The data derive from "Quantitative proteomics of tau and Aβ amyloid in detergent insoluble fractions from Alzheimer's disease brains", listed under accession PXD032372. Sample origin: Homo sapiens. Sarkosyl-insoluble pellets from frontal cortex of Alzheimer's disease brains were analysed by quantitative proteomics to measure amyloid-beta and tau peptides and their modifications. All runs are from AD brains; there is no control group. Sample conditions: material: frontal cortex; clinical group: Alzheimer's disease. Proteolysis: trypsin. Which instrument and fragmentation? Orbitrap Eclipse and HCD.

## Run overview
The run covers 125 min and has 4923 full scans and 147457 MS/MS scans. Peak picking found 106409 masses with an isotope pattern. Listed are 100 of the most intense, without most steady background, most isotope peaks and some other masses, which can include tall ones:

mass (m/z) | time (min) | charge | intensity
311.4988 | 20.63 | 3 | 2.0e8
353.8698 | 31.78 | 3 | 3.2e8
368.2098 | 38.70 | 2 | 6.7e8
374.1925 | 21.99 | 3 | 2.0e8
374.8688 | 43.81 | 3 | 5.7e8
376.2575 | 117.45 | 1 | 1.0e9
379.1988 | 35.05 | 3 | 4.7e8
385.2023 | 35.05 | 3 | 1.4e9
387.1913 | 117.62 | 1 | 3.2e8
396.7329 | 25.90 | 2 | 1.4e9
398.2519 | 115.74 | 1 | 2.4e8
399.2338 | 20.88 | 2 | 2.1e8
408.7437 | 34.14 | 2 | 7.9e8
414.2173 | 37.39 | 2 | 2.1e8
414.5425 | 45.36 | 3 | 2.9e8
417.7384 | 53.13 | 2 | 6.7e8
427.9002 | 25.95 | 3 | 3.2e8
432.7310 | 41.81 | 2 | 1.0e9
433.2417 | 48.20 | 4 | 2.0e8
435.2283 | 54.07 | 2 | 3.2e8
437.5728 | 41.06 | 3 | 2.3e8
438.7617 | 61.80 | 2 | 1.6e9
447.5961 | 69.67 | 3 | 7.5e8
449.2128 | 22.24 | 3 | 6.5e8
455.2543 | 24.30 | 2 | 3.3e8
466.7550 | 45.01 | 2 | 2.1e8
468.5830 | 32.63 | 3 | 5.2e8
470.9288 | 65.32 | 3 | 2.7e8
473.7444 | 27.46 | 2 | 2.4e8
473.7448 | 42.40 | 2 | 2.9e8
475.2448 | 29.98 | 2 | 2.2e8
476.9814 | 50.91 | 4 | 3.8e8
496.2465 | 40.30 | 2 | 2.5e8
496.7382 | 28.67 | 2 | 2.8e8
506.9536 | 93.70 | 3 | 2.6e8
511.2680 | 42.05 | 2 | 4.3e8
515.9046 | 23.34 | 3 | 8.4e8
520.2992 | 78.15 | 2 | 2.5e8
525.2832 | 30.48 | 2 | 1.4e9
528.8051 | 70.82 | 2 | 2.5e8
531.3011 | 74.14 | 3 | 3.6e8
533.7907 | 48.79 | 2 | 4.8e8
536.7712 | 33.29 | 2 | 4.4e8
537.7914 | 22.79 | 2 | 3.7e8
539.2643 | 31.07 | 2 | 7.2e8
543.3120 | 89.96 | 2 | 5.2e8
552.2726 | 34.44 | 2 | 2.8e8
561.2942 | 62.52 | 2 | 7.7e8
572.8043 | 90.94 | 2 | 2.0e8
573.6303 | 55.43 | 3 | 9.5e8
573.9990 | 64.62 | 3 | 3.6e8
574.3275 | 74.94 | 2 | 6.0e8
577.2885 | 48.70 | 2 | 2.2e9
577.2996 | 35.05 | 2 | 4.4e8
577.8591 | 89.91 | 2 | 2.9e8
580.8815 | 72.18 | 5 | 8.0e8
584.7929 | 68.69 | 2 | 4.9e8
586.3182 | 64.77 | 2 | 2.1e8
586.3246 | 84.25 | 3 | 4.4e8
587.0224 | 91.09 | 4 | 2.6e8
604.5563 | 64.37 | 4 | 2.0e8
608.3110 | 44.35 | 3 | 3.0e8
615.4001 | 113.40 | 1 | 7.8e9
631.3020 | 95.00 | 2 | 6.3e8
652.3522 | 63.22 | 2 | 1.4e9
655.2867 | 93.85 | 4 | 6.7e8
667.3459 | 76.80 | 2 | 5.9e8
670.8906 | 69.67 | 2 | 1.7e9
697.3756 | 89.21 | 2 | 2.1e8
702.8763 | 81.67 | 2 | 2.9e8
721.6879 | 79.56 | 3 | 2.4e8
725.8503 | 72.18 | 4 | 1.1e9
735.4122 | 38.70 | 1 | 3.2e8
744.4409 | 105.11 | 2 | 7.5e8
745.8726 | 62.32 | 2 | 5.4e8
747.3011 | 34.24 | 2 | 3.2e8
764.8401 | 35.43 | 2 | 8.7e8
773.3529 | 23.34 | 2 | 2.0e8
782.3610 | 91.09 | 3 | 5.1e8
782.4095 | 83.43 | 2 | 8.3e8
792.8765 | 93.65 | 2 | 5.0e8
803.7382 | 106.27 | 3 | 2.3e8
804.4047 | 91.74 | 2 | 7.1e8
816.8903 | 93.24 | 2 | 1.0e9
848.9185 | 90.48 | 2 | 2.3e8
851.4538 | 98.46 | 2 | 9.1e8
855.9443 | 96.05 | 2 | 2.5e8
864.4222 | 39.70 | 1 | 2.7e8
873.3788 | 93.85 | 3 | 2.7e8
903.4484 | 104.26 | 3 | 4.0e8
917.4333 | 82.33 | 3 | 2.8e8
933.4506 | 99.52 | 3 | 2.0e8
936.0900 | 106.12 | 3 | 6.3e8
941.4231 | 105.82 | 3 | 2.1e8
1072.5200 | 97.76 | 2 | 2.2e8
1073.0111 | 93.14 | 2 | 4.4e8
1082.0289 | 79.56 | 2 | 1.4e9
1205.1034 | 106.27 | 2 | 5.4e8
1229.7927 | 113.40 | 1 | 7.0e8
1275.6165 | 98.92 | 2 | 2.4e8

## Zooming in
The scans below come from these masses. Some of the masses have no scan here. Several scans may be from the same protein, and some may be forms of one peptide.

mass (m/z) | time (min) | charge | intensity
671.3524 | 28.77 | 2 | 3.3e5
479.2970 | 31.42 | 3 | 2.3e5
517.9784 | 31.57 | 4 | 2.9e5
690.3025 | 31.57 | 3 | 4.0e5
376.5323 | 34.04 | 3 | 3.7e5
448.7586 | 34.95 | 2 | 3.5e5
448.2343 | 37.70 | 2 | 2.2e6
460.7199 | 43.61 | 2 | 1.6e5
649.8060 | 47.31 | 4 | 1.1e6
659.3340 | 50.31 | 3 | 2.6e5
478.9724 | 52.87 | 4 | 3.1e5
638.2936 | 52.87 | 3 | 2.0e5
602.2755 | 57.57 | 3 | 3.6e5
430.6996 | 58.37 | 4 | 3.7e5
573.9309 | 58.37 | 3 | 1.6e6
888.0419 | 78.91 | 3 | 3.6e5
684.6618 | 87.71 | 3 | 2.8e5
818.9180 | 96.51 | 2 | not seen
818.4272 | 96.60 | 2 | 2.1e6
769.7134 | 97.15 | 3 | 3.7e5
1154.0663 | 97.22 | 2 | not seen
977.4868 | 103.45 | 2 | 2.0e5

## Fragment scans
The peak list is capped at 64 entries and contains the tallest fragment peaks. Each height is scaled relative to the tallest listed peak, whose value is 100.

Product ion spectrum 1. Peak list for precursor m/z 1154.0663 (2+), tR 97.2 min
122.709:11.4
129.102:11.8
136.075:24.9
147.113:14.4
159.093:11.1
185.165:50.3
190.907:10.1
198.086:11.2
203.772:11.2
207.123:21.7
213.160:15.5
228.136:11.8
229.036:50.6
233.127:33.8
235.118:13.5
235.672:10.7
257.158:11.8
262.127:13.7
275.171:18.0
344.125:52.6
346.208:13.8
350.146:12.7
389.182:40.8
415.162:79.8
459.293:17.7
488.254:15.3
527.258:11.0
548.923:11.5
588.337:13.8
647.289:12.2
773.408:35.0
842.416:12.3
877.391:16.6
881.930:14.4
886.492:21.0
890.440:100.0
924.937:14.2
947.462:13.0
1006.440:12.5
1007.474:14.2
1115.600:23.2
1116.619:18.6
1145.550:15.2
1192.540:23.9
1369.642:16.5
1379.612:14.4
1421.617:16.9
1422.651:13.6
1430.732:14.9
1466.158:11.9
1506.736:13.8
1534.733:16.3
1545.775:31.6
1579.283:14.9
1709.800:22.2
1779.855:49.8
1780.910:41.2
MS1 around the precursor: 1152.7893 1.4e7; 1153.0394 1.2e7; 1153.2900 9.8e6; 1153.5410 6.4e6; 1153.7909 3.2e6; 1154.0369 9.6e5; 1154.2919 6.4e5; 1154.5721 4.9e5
Peaks accounted for:
147.113,y1 +K
275.171,y2 +Q
346.208,y3 +A
459.293,y4 +L
588.337,y5 +E
773.408,y7 +GQ
886.492,y8 +L
1115.600,y10 +TQ
1430.732,y13 +ESV
1545.775,y14 +D
1779.855,y16 +PH
890.440,y16^2
344.125,b3 +C(+39.99)SL
415.162,b4 +A
877.391,b8
1006.440,b9 +E
1192.540,b11 +SV
647.289,b12^2 +T
1421.617,b13 +Q
1534.733,b14 +L
924.937,b17^2 +GQE
129.102,y1-H2O
257.158,y2-H2O
881.930,y16-NH3^2
1145.550,parent-NH3^2
207.123,int. PH-CO
235.118,int. PH
350.146,int. PHD
Best candidate: C(+39.99)SLALPHDESVTQLGQELAQK
How sure: leaning

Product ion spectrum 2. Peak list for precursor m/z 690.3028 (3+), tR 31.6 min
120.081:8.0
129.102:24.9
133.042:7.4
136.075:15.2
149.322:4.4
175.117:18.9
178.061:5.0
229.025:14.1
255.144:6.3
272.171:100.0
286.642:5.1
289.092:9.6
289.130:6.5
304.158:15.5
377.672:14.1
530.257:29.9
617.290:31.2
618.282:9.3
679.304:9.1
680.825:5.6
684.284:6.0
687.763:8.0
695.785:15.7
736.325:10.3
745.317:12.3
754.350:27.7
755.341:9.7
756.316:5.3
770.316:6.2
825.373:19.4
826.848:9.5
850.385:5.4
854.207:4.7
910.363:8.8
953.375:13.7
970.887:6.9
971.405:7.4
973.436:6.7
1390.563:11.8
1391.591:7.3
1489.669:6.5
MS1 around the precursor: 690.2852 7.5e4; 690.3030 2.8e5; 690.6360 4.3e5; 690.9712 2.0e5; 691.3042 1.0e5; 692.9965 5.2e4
Peaks accounted for:
175.117,y1 +R
304.158,y2 +E
530.257,y4 +PE
617.290,y5 +S
754.350,y6 +H
377.672,y6^2
825.373,y7 +A
1390.563,y12
695.785,y12^2
745.317,y13^2 +V
826.848,y14^2 +Y
970.887,y16^2 +C(+57.02)Q
289.130,b2 +KC(+57.02)
679.304,b5 +QYV
850.385,b7 +GN
770.316,b13^2
736.325,y6-H2O
684.284,parent-H2O^3
289.092,int. C(+57.02)Q
120.081,F immonium
133.042,C(cam) immonium
136.075,Y immonium
Best candidate: KC(+57.02)QYVGNC(+57.02)SFAHSPEER
How sure: confident

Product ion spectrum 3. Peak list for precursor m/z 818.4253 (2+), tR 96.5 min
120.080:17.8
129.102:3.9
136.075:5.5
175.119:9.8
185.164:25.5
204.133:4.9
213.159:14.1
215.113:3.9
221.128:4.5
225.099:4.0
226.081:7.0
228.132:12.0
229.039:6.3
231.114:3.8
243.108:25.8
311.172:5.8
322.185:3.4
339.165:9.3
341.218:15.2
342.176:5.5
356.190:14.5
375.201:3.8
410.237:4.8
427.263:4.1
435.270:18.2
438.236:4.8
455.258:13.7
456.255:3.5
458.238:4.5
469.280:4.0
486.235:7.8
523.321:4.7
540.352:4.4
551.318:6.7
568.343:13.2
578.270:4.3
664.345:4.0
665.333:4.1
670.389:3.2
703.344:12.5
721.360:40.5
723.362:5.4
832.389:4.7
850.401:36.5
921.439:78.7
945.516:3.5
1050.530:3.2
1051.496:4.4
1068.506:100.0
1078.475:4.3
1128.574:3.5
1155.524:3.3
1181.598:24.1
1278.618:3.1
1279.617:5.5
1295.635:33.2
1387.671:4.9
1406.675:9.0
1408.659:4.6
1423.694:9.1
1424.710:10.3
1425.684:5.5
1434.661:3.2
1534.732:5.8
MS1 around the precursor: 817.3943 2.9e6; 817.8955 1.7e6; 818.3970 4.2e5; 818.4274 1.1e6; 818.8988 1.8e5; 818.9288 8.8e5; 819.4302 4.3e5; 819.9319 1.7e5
Peaks accounted for:
175.119,y1 +R
322.185,y2 +F
435.270,y3 +L
664.345,y5 +ND
721.360,y6 +G
850.401,y7 +E
921.439,y8 +A
1068.506,y9 +F
1181.598,y10 +L
1295.635,y11 +N
1423.694,y12 +Q
213.159,b2 +LV
341.218,b3 +Q
455.258,b4 +N
568.343,b5 +L
703.344,y6-H2O
832.389,y7-H2O
1278.618,y11-NH3
1406.675,y12-NH3
438.236,b4-NH3
551.318,b5-NH3
185.164,a2
427.263,a4
540.352,a5
215.113,int. QN-CO
228.132,int. VQ
243.108,int. QN
342.176,int. VQN
356.190,int. QNL
375.201,int. NLF
120.080,F immonium
Best candidate: LVQNLFAEGNDLFR
How sure: confident

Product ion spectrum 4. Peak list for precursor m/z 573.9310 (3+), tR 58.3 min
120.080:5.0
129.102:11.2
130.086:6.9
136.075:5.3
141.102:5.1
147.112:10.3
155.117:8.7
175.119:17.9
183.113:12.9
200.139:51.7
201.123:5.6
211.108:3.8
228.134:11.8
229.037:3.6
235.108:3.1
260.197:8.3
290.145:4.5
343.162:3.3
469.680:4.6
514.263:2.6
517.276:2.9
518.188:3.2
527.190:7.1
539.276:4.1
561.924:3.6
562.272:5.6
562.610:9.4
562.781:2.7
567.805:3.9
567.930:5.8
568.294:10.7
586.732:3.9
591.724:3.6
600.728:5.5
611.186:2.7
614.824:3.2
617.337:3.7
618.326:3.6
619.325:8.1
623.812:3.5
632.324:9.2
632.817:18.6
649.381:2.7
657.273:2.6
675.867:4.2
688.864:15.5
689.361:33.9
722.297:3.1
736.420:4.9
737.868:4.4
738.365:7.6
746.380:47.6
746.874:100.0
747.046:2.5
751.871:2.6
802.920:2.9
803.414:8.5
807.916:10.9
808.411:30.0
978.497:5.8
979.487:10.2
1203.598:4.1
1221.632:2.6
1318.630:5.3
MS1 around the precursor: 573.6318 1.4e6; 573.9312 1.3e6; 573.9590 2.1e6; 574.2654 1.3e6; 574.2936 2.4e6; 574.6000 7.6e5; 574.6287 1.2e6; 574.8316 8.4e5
Peaks accounted for:
147.112,y1 +K
260.197,y2 +L
649.381,y5 +FIE
736.420,y6 +S
614.824,y10^2
738.365,y12^2 +SC(+57.02)
129.102,y1-H2O
130.086,y1-NH3
611.186,b5-H2O
527.190,b9-H2O^2
600.728,b10-H2O^2
657.273,b11-H2O^2
567.930,parent-H2O^3
120.080,F immonium
Best candidate: EDSC(+57.02)HFAHSFIELK
How sure: fairly confident
Probably co-isolated: NLDIERPTYTNLNR, charge 3, m/z 573.63; its peaks: y1 175.119, b2 228.134, b3 343.162, y5 617.337, y8 978.497, b10 1203.598

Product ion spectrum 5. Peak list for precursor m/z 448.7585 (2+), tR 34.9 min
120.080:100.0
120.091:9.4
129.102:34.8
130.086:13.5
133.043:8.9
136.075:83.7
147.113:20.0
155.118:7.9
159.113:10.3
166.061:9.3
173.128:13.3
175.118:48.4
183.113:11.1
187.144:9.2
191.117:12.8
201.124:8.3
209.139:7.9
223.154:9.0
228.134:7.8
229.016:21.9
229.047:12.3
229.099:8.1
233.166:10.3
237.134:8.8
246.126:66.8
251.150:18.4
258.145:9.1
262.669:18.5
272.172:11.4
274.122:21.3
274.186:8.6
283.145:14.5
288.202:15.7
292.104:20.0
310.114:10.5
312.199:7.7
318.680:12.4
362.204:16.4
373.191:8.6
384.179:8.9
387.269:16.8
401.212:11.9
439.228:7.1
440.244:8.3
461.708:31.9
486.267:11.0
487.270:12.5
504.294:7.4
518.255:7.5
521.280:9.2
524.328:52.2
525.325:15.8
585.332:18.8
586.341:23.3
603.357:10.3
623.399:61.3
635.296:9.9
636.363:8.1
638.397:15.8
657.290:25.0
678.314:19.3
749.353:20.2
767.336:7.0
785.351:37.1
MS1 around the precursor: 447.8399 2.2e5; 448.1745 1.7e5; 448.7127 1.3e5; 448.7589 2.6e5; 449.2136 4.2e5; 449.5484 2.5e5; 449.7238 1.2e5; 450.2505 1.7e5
Peaks accounted for:
175.118,y1 +R
274.186,y2 +V
387.269,y3 +I
524.328,y4 +H
262.669,y4^2
623.399,y5 +V
312.199,y5^2
274.122,b2 +C(+57.02)L
373.191,b3 +V
133.043,a1
246.126,a2
440.244,parent-NH3^2
Best candidate: C(+57.02)LVHIVR
How sure: confident

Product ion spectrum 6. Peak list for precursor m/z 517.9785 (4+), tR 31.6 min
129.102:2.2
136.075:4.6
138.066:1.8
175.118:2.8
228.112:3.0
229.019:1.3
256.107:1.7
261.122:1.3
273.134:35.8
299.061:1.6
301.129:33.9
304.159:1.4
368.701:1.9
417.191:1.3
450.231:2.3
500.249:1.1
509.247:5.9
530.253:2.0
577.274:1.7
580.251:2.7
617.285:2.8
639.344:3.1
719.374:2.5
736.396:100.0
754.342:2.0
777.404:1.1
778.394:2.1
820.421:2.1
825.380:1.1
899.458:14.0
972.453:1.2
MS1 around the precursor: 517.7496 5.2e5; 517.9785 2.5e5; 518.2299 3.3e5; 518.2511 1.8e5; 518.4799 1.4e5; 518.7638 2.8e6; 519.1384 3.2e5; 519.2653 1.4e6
Same neutral mass as scan 2, in a different charge state and at about the same time. Shared peaks include that scan's y1, y2, y4, y5, y6 and y7.
Peaks accounted for:
175.118,y1 +R
304.159,y2 +E
530.253,y4 +PE
617.285,y5 +S
754.342,y6 +H
825.380,y7 +A
972.453,y8 +F
417.191,b3 +KC(+57.02)Q
580.251,b4 +Y
136.075,Y immonium
Best candidate: KC(+57.02)QYVGNC(+57.02)SFAHSPEER
How sure: fairly confident

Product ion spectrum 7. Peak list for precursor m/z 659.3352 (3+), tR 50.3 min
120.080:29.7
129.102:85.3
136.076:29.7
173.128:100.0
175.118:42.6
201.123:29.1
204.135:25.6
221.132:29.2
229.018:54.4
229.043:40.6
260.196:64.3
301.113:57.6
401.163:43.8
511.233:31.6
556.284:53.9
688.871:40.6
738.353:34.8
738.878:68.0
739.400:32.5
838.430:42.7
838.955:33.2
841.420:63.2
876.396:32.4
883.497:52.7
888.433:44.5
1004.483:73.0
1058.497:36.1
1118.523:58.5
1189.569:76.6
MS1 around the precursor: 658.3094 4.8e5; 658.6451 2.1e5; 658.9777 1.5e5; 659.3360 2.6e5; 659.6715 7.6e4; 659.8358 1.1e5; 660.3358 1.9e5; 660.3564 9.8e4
Peaks accounted for: no assignments
Best candidate: unassigned

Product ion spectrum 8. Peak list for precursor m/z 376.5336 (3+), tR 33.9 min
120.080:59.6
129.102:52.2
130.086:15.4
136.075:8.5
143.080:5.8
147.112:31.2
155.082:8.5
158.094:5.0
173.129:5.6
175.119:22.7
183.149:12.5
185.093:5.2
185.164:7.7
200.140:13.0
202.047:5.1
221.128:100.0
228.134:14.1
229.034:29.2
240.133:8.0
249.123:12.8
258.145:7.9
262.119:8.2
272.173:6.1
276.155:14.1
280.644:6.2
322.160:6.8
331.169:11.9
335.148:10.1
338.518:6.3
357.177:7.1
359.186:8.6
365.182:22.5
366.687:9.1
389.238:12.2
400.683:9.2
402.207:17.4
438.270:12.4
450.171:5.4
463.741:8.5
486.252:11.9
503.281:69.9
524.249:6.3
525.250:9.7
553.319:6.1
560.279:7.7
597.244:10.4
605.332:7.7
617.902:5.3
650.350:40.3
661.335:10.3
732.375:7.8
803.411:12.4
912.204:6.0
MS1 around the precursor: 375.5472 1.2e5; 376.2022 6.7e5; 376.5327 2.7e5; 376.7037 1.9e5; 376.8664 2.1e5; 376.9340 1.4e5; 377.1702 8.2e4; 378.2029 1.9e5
Peaks accounted for:
147.112,y1 +K
560.279,y4 +HEF
280.644,y4^2
661.335,y5 +T
331.169,y5^2
732.375,y6 +A
366.687,y6^2
803.411,y7 +A
402.207,y7^2
338.518,y9^3 +PL
129.102,y1-H2O
130.086,y1-NH3
322.160,y5-H2O^2
120.080,F immonium
Best candidate: NPLAATHEFK
How sure: fairly confident

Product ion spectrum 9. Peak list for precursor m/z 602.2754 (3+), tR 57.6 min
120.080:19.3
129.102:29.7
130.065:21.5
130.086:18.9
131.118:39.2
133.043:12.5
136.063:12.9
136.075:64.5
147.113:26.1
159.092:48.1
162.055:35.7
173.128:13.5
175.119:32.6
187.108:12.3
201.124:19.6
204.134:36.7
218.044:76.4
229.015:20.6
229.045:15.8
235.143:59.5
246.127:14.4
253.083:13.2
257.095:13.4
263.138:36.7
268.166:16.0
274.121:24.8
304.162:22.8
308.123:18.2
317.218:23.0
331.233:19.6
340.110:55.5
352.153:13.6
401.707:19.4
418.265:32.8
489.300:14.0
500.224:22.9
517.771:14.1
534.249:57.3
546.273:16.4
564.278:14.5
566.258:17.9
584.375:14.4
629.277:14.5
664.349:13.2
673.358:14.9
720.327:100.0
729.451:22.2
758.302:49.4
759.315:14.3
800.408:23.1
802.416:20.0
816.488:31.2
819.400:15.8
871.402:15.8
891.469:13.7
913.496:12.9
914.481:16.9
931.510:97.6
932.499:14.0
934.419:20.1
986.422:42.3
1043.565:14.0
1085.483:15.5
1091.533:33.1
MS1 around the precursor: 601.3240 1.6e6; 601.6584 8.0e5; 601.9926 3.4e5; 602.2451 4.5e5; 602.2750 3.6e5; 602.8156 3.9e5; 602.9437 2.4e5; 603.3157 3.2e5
Peaks accounted for:
175.119,y1 +R
304.162,y2 +E
534.249,y4 +TE
720.327,y5 +W
819.400,y6 +V
934.419,y7 +D
500.224,b4
629.277,b5 +E
758.302,b6 +E
871.402,b7 +I
986.422,b8 +D
1085.483,b9 +V
352.153,y5-NH3^2
136.075,Y immonium
159.092,W immonium
Best candidate: AYHQEEIDVWTEER
How sure: confident

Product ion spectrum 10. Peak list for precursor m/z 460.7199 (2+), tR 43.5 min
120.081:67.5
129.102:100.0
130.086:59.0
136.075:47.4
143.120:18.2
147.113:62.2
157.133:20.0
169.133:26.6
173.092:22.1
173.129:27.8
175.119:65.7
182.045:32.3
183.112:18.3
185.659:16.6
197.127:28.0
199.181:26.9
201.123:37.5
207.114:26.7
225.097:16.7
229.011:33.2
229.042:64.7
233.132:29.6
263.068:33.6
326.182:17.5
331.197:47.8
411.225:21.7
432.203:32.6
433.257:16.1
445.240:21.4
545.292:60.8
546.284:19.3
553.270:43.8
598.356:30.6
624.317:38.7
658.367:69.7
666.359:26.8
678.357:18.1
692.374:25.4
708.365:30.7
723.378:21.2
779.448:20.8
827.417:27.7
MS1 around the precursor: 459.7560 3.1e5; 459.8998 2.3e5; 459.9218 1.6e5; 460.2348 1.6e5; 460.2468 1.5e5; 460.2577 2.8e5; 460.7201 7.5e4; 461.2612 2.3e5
Peaks accounted for:
175.119,y1 +R
432.203,y3 +C(+57.02)P
545.292,y4 +L
658.367,y5 +L
263.068,b2 +DM(+15.99)
Best candidate: DM(+15.99)LLC(+57.02)PR
How sure: leaning

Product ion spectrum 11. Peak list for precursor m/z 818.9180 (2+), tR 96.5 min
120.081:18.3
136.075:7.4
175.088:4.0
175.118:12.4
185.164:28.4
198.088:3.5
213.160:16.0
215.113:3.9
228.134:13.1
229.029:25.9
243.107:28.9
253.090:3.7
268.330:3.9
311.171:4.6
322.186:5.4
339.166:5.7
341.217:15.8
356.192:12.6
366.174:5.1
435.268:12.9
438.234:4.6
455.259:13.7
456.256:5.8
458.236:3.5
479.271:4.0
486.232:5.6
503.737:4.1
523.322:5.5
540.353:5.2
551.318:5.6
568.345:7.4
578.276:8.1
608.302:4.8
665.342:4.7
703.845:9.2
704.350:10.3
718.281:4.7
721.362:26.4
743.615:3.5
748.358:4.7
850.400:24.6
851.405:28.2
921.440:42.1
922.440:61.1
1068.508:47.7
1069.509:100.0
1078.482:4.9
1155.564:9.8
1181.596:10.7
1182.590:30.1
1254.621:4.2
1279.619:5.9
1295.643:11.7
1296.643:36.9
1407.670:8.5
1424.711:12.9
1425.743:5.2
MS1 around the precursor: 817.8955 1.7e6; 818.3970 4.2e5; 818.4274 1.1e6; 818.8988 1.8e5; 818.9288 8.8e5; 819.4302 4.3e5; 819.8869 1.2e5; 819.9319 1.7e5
Peaks accounted for: no assignments
Best candidate: not identified

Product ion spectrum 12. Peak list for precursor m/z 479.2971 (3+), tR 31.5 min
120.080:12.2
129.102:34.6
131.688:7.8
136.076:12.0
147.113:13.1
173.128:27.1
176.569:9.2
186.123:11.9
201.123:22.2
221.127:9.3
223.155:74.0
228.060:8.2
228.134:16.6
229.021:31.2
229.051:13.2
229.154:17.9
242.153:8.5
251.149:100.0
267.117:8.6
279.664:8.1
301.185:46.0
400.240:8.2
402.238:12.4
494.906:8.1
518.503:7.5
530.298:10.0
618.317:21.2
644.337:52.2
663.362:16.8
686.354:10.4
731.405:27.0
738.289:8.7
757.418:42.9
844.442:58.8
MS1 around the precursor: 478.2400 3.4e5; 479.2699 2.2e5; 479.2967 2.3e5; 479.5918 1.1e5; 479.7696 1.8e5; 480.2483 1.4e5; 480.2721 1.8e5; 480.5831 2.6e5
Peaks accounted for: no assignments
Best candidate: unknown

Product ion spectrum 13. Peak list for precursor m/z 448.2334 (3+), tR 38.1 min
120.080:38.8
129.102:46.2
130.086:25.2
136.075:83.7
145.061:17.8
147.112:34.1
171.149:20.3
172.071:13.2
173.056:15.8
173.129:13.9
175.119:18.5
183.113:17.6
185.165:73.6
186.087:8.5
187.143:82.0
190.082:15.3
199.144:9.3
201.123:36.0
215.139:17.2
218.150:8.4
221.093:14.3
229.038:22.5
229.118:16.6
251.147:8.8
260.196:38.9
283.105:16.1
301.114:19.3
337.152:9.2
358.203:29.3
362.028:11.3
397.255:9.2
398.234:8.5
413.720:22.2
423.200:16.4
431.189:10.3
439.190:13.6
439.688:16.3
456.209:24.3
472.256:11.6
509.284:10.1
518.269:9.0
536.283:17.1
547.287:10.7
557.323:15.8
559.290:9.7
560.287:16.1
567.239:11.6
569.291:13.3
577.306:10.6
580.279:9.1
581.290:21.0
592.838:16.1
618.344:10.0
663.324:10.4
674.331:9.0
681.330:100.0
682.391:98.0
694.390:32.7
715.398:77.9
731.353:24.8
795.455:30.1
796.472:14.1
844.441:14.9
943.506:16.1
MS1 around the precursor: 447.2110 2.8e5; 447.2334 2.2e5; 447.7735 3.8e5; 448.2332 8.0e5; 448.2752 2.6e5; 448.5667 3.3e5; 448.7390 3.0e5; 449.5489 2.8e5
Peaks accounted for:
147.112,y1 +K
260.196,y2 +L
618.344,y5 +DKD
715.398,y6 +P
358.203,y6^2
844.441,y7 +E
943.506,y8 +V
472.256,y8^2
173.056,b2 +N(+0.98)G
301.114,b3 +Q
129.102,y1-H2O
130.086,y1-NH3
413.720,y7-H2O^2
577.306,y10-NH3^2
283.105,b3-H2O
145.061,a2
456.209,int. PDKD
569.291,int. PDKDL
Best candidate: N(+0.98)GQVVEPDKDLK
How sure: fairly confident

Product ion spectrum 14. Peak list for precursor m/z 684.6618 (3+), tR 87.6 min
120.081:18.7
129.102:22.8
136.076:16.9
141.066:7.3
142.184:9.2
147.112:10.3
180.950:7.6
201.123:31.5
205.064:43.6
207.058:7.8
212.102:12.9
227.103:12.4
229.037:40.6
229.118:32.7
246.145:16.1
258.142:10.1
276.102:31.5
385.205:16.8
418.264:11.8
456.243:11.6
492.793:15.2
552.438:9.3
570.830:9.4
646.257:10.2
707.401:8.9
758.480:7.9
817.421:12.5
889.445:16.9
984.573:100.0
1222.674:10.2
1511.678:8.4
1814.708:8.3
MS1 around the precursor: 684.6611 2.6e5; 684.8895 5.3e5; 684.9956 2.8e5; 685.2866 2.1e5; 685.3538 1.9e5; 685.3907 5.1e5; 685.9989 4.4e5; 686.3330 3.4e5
Peaks accounted for: no assignments
Best candidate: no confident match

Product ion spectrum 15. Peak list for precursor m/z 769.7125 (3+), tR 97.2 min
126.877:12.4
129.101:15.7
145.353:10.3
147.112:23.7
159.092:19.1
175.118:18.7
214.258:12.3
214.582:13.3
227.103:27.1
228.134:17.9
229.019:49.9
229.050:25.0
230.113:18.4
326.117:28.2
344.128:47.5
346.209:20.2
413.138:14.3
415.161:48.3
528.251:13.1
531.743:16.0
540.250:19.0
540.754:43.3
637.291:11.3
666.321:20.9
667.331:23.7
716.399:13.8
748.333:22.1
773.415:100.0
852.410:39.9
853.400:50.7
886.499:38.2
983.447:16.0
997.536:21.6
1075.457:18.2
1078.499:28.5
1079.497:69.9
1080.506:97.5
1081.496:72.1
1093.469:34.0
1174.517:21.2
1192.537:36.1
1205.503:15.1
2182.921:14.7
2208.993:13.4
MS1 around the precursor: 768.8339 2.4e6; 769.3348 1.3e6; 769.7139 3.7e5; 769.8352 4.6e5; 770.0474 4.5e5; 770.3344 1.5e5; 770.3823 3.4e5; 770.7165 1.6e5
Peaks accounted for:
147.112,y1 +K
346.209,y3 +AQ
716.399,y6 +QEL
773.415,y7 +G
886.499,y8 +L
344.128,b3 +C(+39.99)SL
415.161,b4 +A
528.251,b5 +L
1093.469,b10
1192.537,b11 +V
129.101,y1-H2O
997.536,y9-NH3
326.117,b3-H2O
1075.457,b10-H2O
1174.517,b11-H2O
Best candidate: C(+39.99)SLALPHDESVTQLGQELAQK
How sure: leaning

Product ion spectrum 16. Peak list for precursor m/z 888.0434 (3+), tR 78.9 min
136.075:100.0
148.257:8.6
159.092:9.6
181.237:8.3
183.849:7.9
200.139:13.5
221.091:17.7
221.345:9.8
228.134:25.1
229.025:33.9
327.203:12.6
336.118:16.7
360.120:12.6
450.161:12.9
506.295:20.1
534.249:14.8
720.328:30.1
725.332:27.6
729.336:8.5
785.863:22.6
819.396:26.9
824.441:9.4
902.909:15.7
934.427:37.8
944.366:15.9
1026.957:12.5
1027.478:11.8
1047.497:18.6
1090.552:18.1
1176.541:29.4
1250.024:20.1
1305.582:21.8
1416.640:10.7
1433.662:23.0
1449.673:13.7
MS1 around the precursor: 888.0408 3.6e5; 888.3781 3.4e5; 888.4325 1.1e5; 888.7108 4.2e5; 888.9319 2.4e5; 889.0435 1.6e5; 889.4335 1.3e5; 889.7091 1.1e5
Compared with scan 9, this peptide measures about 857.30 Da heavier. Recurring here: scan 9's y4, y5, y6 and y7.
Peaks accounted for:
534.249,y4
720.328,y5 +W
819.396,y6 +V
934.427,y7 +D
1047.497,y8 +I
1176.541,y9 +E
1305.582,y10 +E
1433.662,y11 +Q
785.863,y12^2 +H
902.909,y14^2 +AY
1026.957,y16^2 +TF
1250.024,y20^2
221.091,b2 +YG
336.118,b3 +D
450.161,b4 +N
1416.640,y11-NH3
136.075,Y immonium
159.092,W immonium
Best candidate: YGDNC(+57.02)TFAYHQEEIDVWTEER
How sure: confident

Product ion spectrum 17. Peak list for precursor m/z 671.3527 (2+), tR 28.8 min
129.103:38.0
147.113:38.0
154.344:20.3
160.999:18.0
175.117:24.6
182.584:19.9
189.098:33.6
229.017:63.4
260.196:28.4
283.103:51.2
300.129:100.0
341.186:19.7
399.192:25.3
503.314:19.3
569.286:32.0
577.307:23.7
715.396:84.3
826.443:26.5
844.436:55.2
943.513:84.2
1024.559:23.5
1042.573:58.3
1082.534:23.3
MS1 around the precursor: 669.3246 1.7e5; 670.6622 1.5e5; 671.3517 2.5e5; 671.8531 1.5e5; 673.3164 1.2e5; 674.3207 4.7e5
Relative to scan 13, the neutral mass is about 0.99 Da lighter. The peaks in common include that scan's y1, y2, y6, y7 and y8. Shifted by that mass: that scan's b3 to 300.129.
Peaks accounted for:
147.113,y1 +K
260.196,y2 +L
503.314,y4 +KD
715.396,y6 +PD
844.436,y7 +E
943.513,y8 +V
1042.573,y9 +V
300.129,b3 +NGQ
399.192,b4 +V
129.103,y1-H2O
1024.559,y9-H2O
577.307,y10-NH3^2
283.103,b3-NH3
569.286,int. PDKDL
Best candidate: NGQVVEPDKDLK
How sure: confident

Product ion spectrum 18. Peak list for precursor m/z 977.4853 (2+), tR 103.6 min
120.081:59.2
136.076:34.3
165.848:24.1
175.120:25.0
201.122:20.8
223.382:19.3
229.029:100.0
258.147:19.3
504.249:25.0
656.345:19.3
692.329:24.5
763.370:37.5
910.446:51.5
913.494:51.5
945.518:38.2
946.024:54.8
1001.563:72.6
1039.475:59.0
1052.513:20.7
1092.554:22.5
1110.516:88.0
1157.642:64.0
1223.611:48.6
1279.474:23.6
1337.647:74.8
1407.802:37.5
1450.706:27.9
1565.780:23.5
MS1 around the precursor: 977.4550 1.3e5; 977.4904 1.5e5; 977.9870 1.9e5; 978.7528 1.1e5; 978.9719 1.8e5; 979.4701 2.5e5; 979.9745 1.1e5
Peaks accounted for:
175.120,y1 +R
692.329,y7
763.370,y8 +A
910.446,y9 +F
1039.475,y10 +E
1110.516,y11 +A
1223.611,y12 +L
1337.647,y13 +N
1450.706,y14 +L
1565.780,y15 +D
504.249,b5
120.081,F immonium
Best candidate: LGFADLNLAEFAGSGNTTR
How sure: confident

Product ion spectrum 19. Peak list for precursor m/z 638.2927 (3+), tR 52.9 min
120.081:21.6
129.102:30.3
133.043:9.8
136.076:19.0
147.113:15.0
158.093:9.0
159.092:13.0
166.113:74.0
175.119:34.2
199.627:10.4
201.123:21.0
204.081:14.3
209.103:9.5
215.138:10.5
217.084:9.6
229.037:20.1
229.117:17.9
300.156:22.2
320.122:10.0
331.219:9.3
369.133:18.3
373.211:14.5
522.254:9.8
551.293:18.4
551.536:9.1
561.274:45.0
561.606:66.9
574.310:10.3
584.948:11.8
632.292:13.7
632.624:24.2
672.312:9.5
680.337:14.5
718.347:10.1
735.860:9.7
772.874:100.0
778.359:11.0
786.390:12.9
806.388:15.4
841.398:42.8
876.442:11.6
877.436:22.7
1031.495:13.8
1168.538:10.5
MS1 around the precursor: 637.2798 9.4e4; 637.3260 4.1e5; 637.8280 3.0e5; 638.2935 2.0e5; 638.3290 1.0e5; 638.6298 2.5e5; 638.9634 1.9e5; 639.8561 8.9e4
Peaks accounted for:
175.119,y1 +R
331.219,y2 +R
166.113,y2^2
373.211,y5^2 +WLD
551.293,y8^2 +LNE
680.337,y10^2 +EE
772.874,y12^2 +GQ
841.398,y13^2 +H
561.274,y13^3
584.948,y14^3 +A
369.133,b3 +C(+57.02)AH
158.093,y1-NH3
133.043,a1
204.081,a2
632.292,parent-H2O^3
632.624,parent-NH3^3
201.123,int. LD-CO
209.103,int. AH
229.117,int. LD
159.092,W immonium
561.606,y13^3 isotope
Best candidate: C(+57.02)AHGQEELNEWLDRR
How sure: confident

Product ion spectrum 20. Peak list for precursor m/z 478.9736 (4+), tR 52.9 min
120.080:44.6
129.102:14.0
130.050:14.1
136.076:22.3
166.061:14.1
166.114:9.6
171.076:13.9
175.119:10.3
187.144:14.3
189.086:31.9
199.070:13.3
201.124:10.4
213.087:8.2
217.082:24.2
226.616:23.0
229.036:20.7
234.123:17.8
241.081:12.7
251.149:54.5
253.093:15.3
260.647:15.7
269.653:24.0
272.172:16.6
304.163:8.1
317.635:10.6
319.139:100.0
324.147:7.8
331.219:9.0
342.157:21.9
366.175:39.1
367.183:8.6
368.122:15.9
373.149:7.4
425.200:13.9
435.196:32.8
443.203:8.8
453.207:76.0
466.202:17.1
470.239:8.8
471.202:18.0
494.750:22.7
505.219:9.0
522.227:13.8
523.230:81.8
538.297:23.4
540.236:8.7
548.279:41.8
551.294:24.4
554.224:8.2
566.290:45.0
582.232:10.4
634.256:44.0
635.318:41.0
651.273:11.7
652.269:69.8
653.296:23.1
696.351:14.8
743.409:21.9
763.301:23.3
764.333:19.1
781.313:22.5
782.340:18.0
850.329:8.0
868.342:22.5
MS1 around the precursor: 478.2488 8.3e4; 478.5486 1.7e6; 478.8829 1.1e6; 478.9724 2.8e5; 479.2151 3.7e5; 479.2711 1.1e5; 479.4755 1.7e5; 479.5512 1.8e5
Same neutral mass as scan 19, in a different charge state and at about the same time. The peaks in common include that scan's y1, y2, y2^2 and y8^2.
Peaks accounted for:
175.119,y1 +R
331.219,y2 +R
166.114,y2^2
494.750,y7^2
551.294,y8^2 +L
Best candidate: C(+57.02)AHGQEELNEWLDRR
How sure: fairly confident

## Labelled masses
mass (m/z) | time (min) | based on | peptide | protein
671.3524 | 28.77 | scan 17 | NGQVVEPDKDLK | ZC3H7B
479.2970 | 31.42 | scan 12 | unlabelled | -
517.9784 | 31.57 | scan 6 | KC(+57.02)QYVGNC(+57.02)SFAHSPEER | ZC3H7B (or a close relative)
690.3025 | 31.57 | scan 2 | KC(+57.02)QYVGNC(+57.02)SFAHSPEER | ZC3H7B (or a close relative)
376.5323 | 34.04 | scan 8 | NPLAATHEFK | ZC3H7B
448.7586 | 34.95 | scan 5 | C(+57.02)LVHIVR | ZC3H7B
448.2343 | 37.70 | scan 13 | N(+0.98)GQVVEPDKDLK | ZC3H7B
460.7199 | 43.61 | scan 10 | DM(+15.99)LLC(+57.02)PR (uncertain) | ZC3H7B, if the peptide is right
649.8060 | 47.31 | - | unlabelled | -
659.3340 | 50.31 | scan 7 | unlabelled | -
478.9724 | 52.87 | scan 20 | C(+57.02)AHGQEELNEWLDRR | ZC3H7B
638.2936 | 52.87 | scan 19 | C(+57.02)AHGQEELNEWLDRR | ZC3H7B
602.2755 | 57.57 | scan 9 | AYHQEEIDVWTEER | ZC3H7B
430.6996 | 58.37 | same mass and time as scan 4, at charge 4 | EDSC(+57.02)HFAHSFIELK | ZC3H7B
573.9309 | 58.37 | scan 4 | EDSC(+57.02)HFAHSFIELK | ZC3H7B
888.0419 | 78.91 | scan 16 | YGDNC(+57.02)TFAYHQEEIDVWTEER | ZC3H7B
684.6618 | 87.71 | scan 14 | unlabelled | -
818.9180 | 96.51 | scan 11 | unlabelled | -
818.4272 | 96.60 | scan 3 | LVQNLFAEGNDLFR | ZC3H7B
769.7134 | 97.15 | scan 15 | C(+39.99)SLALPHDESVTQLGQELAQK (uncertain) | ZC3H7B, if the peptide is right
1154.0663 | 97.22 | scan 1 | C(+39.99)SLALPHDESVTQLGQELAQK (uncertain) | ZC3H7B, if the peptide is right
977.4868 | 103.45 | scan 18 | LGFADLNLAEFAGSGNTTR | EEIG2

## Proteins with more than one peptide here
- Scans 2, 3, 4, 5, 6, 8, 9, 13, 16, 17, 19 and 20: 9 peptides of Zinc finger CCCH domain-containing protein 7B (ZC3H7B, Q9UGR2). These scans cover residues 35-48, 413-422, 496-516, 590-596, 628-641, 703-714, 768-784 and 909-923 of its 977 residues. 1 of the peptides could also come from a close relative. Scans 1, 10 and 15 may belong here too.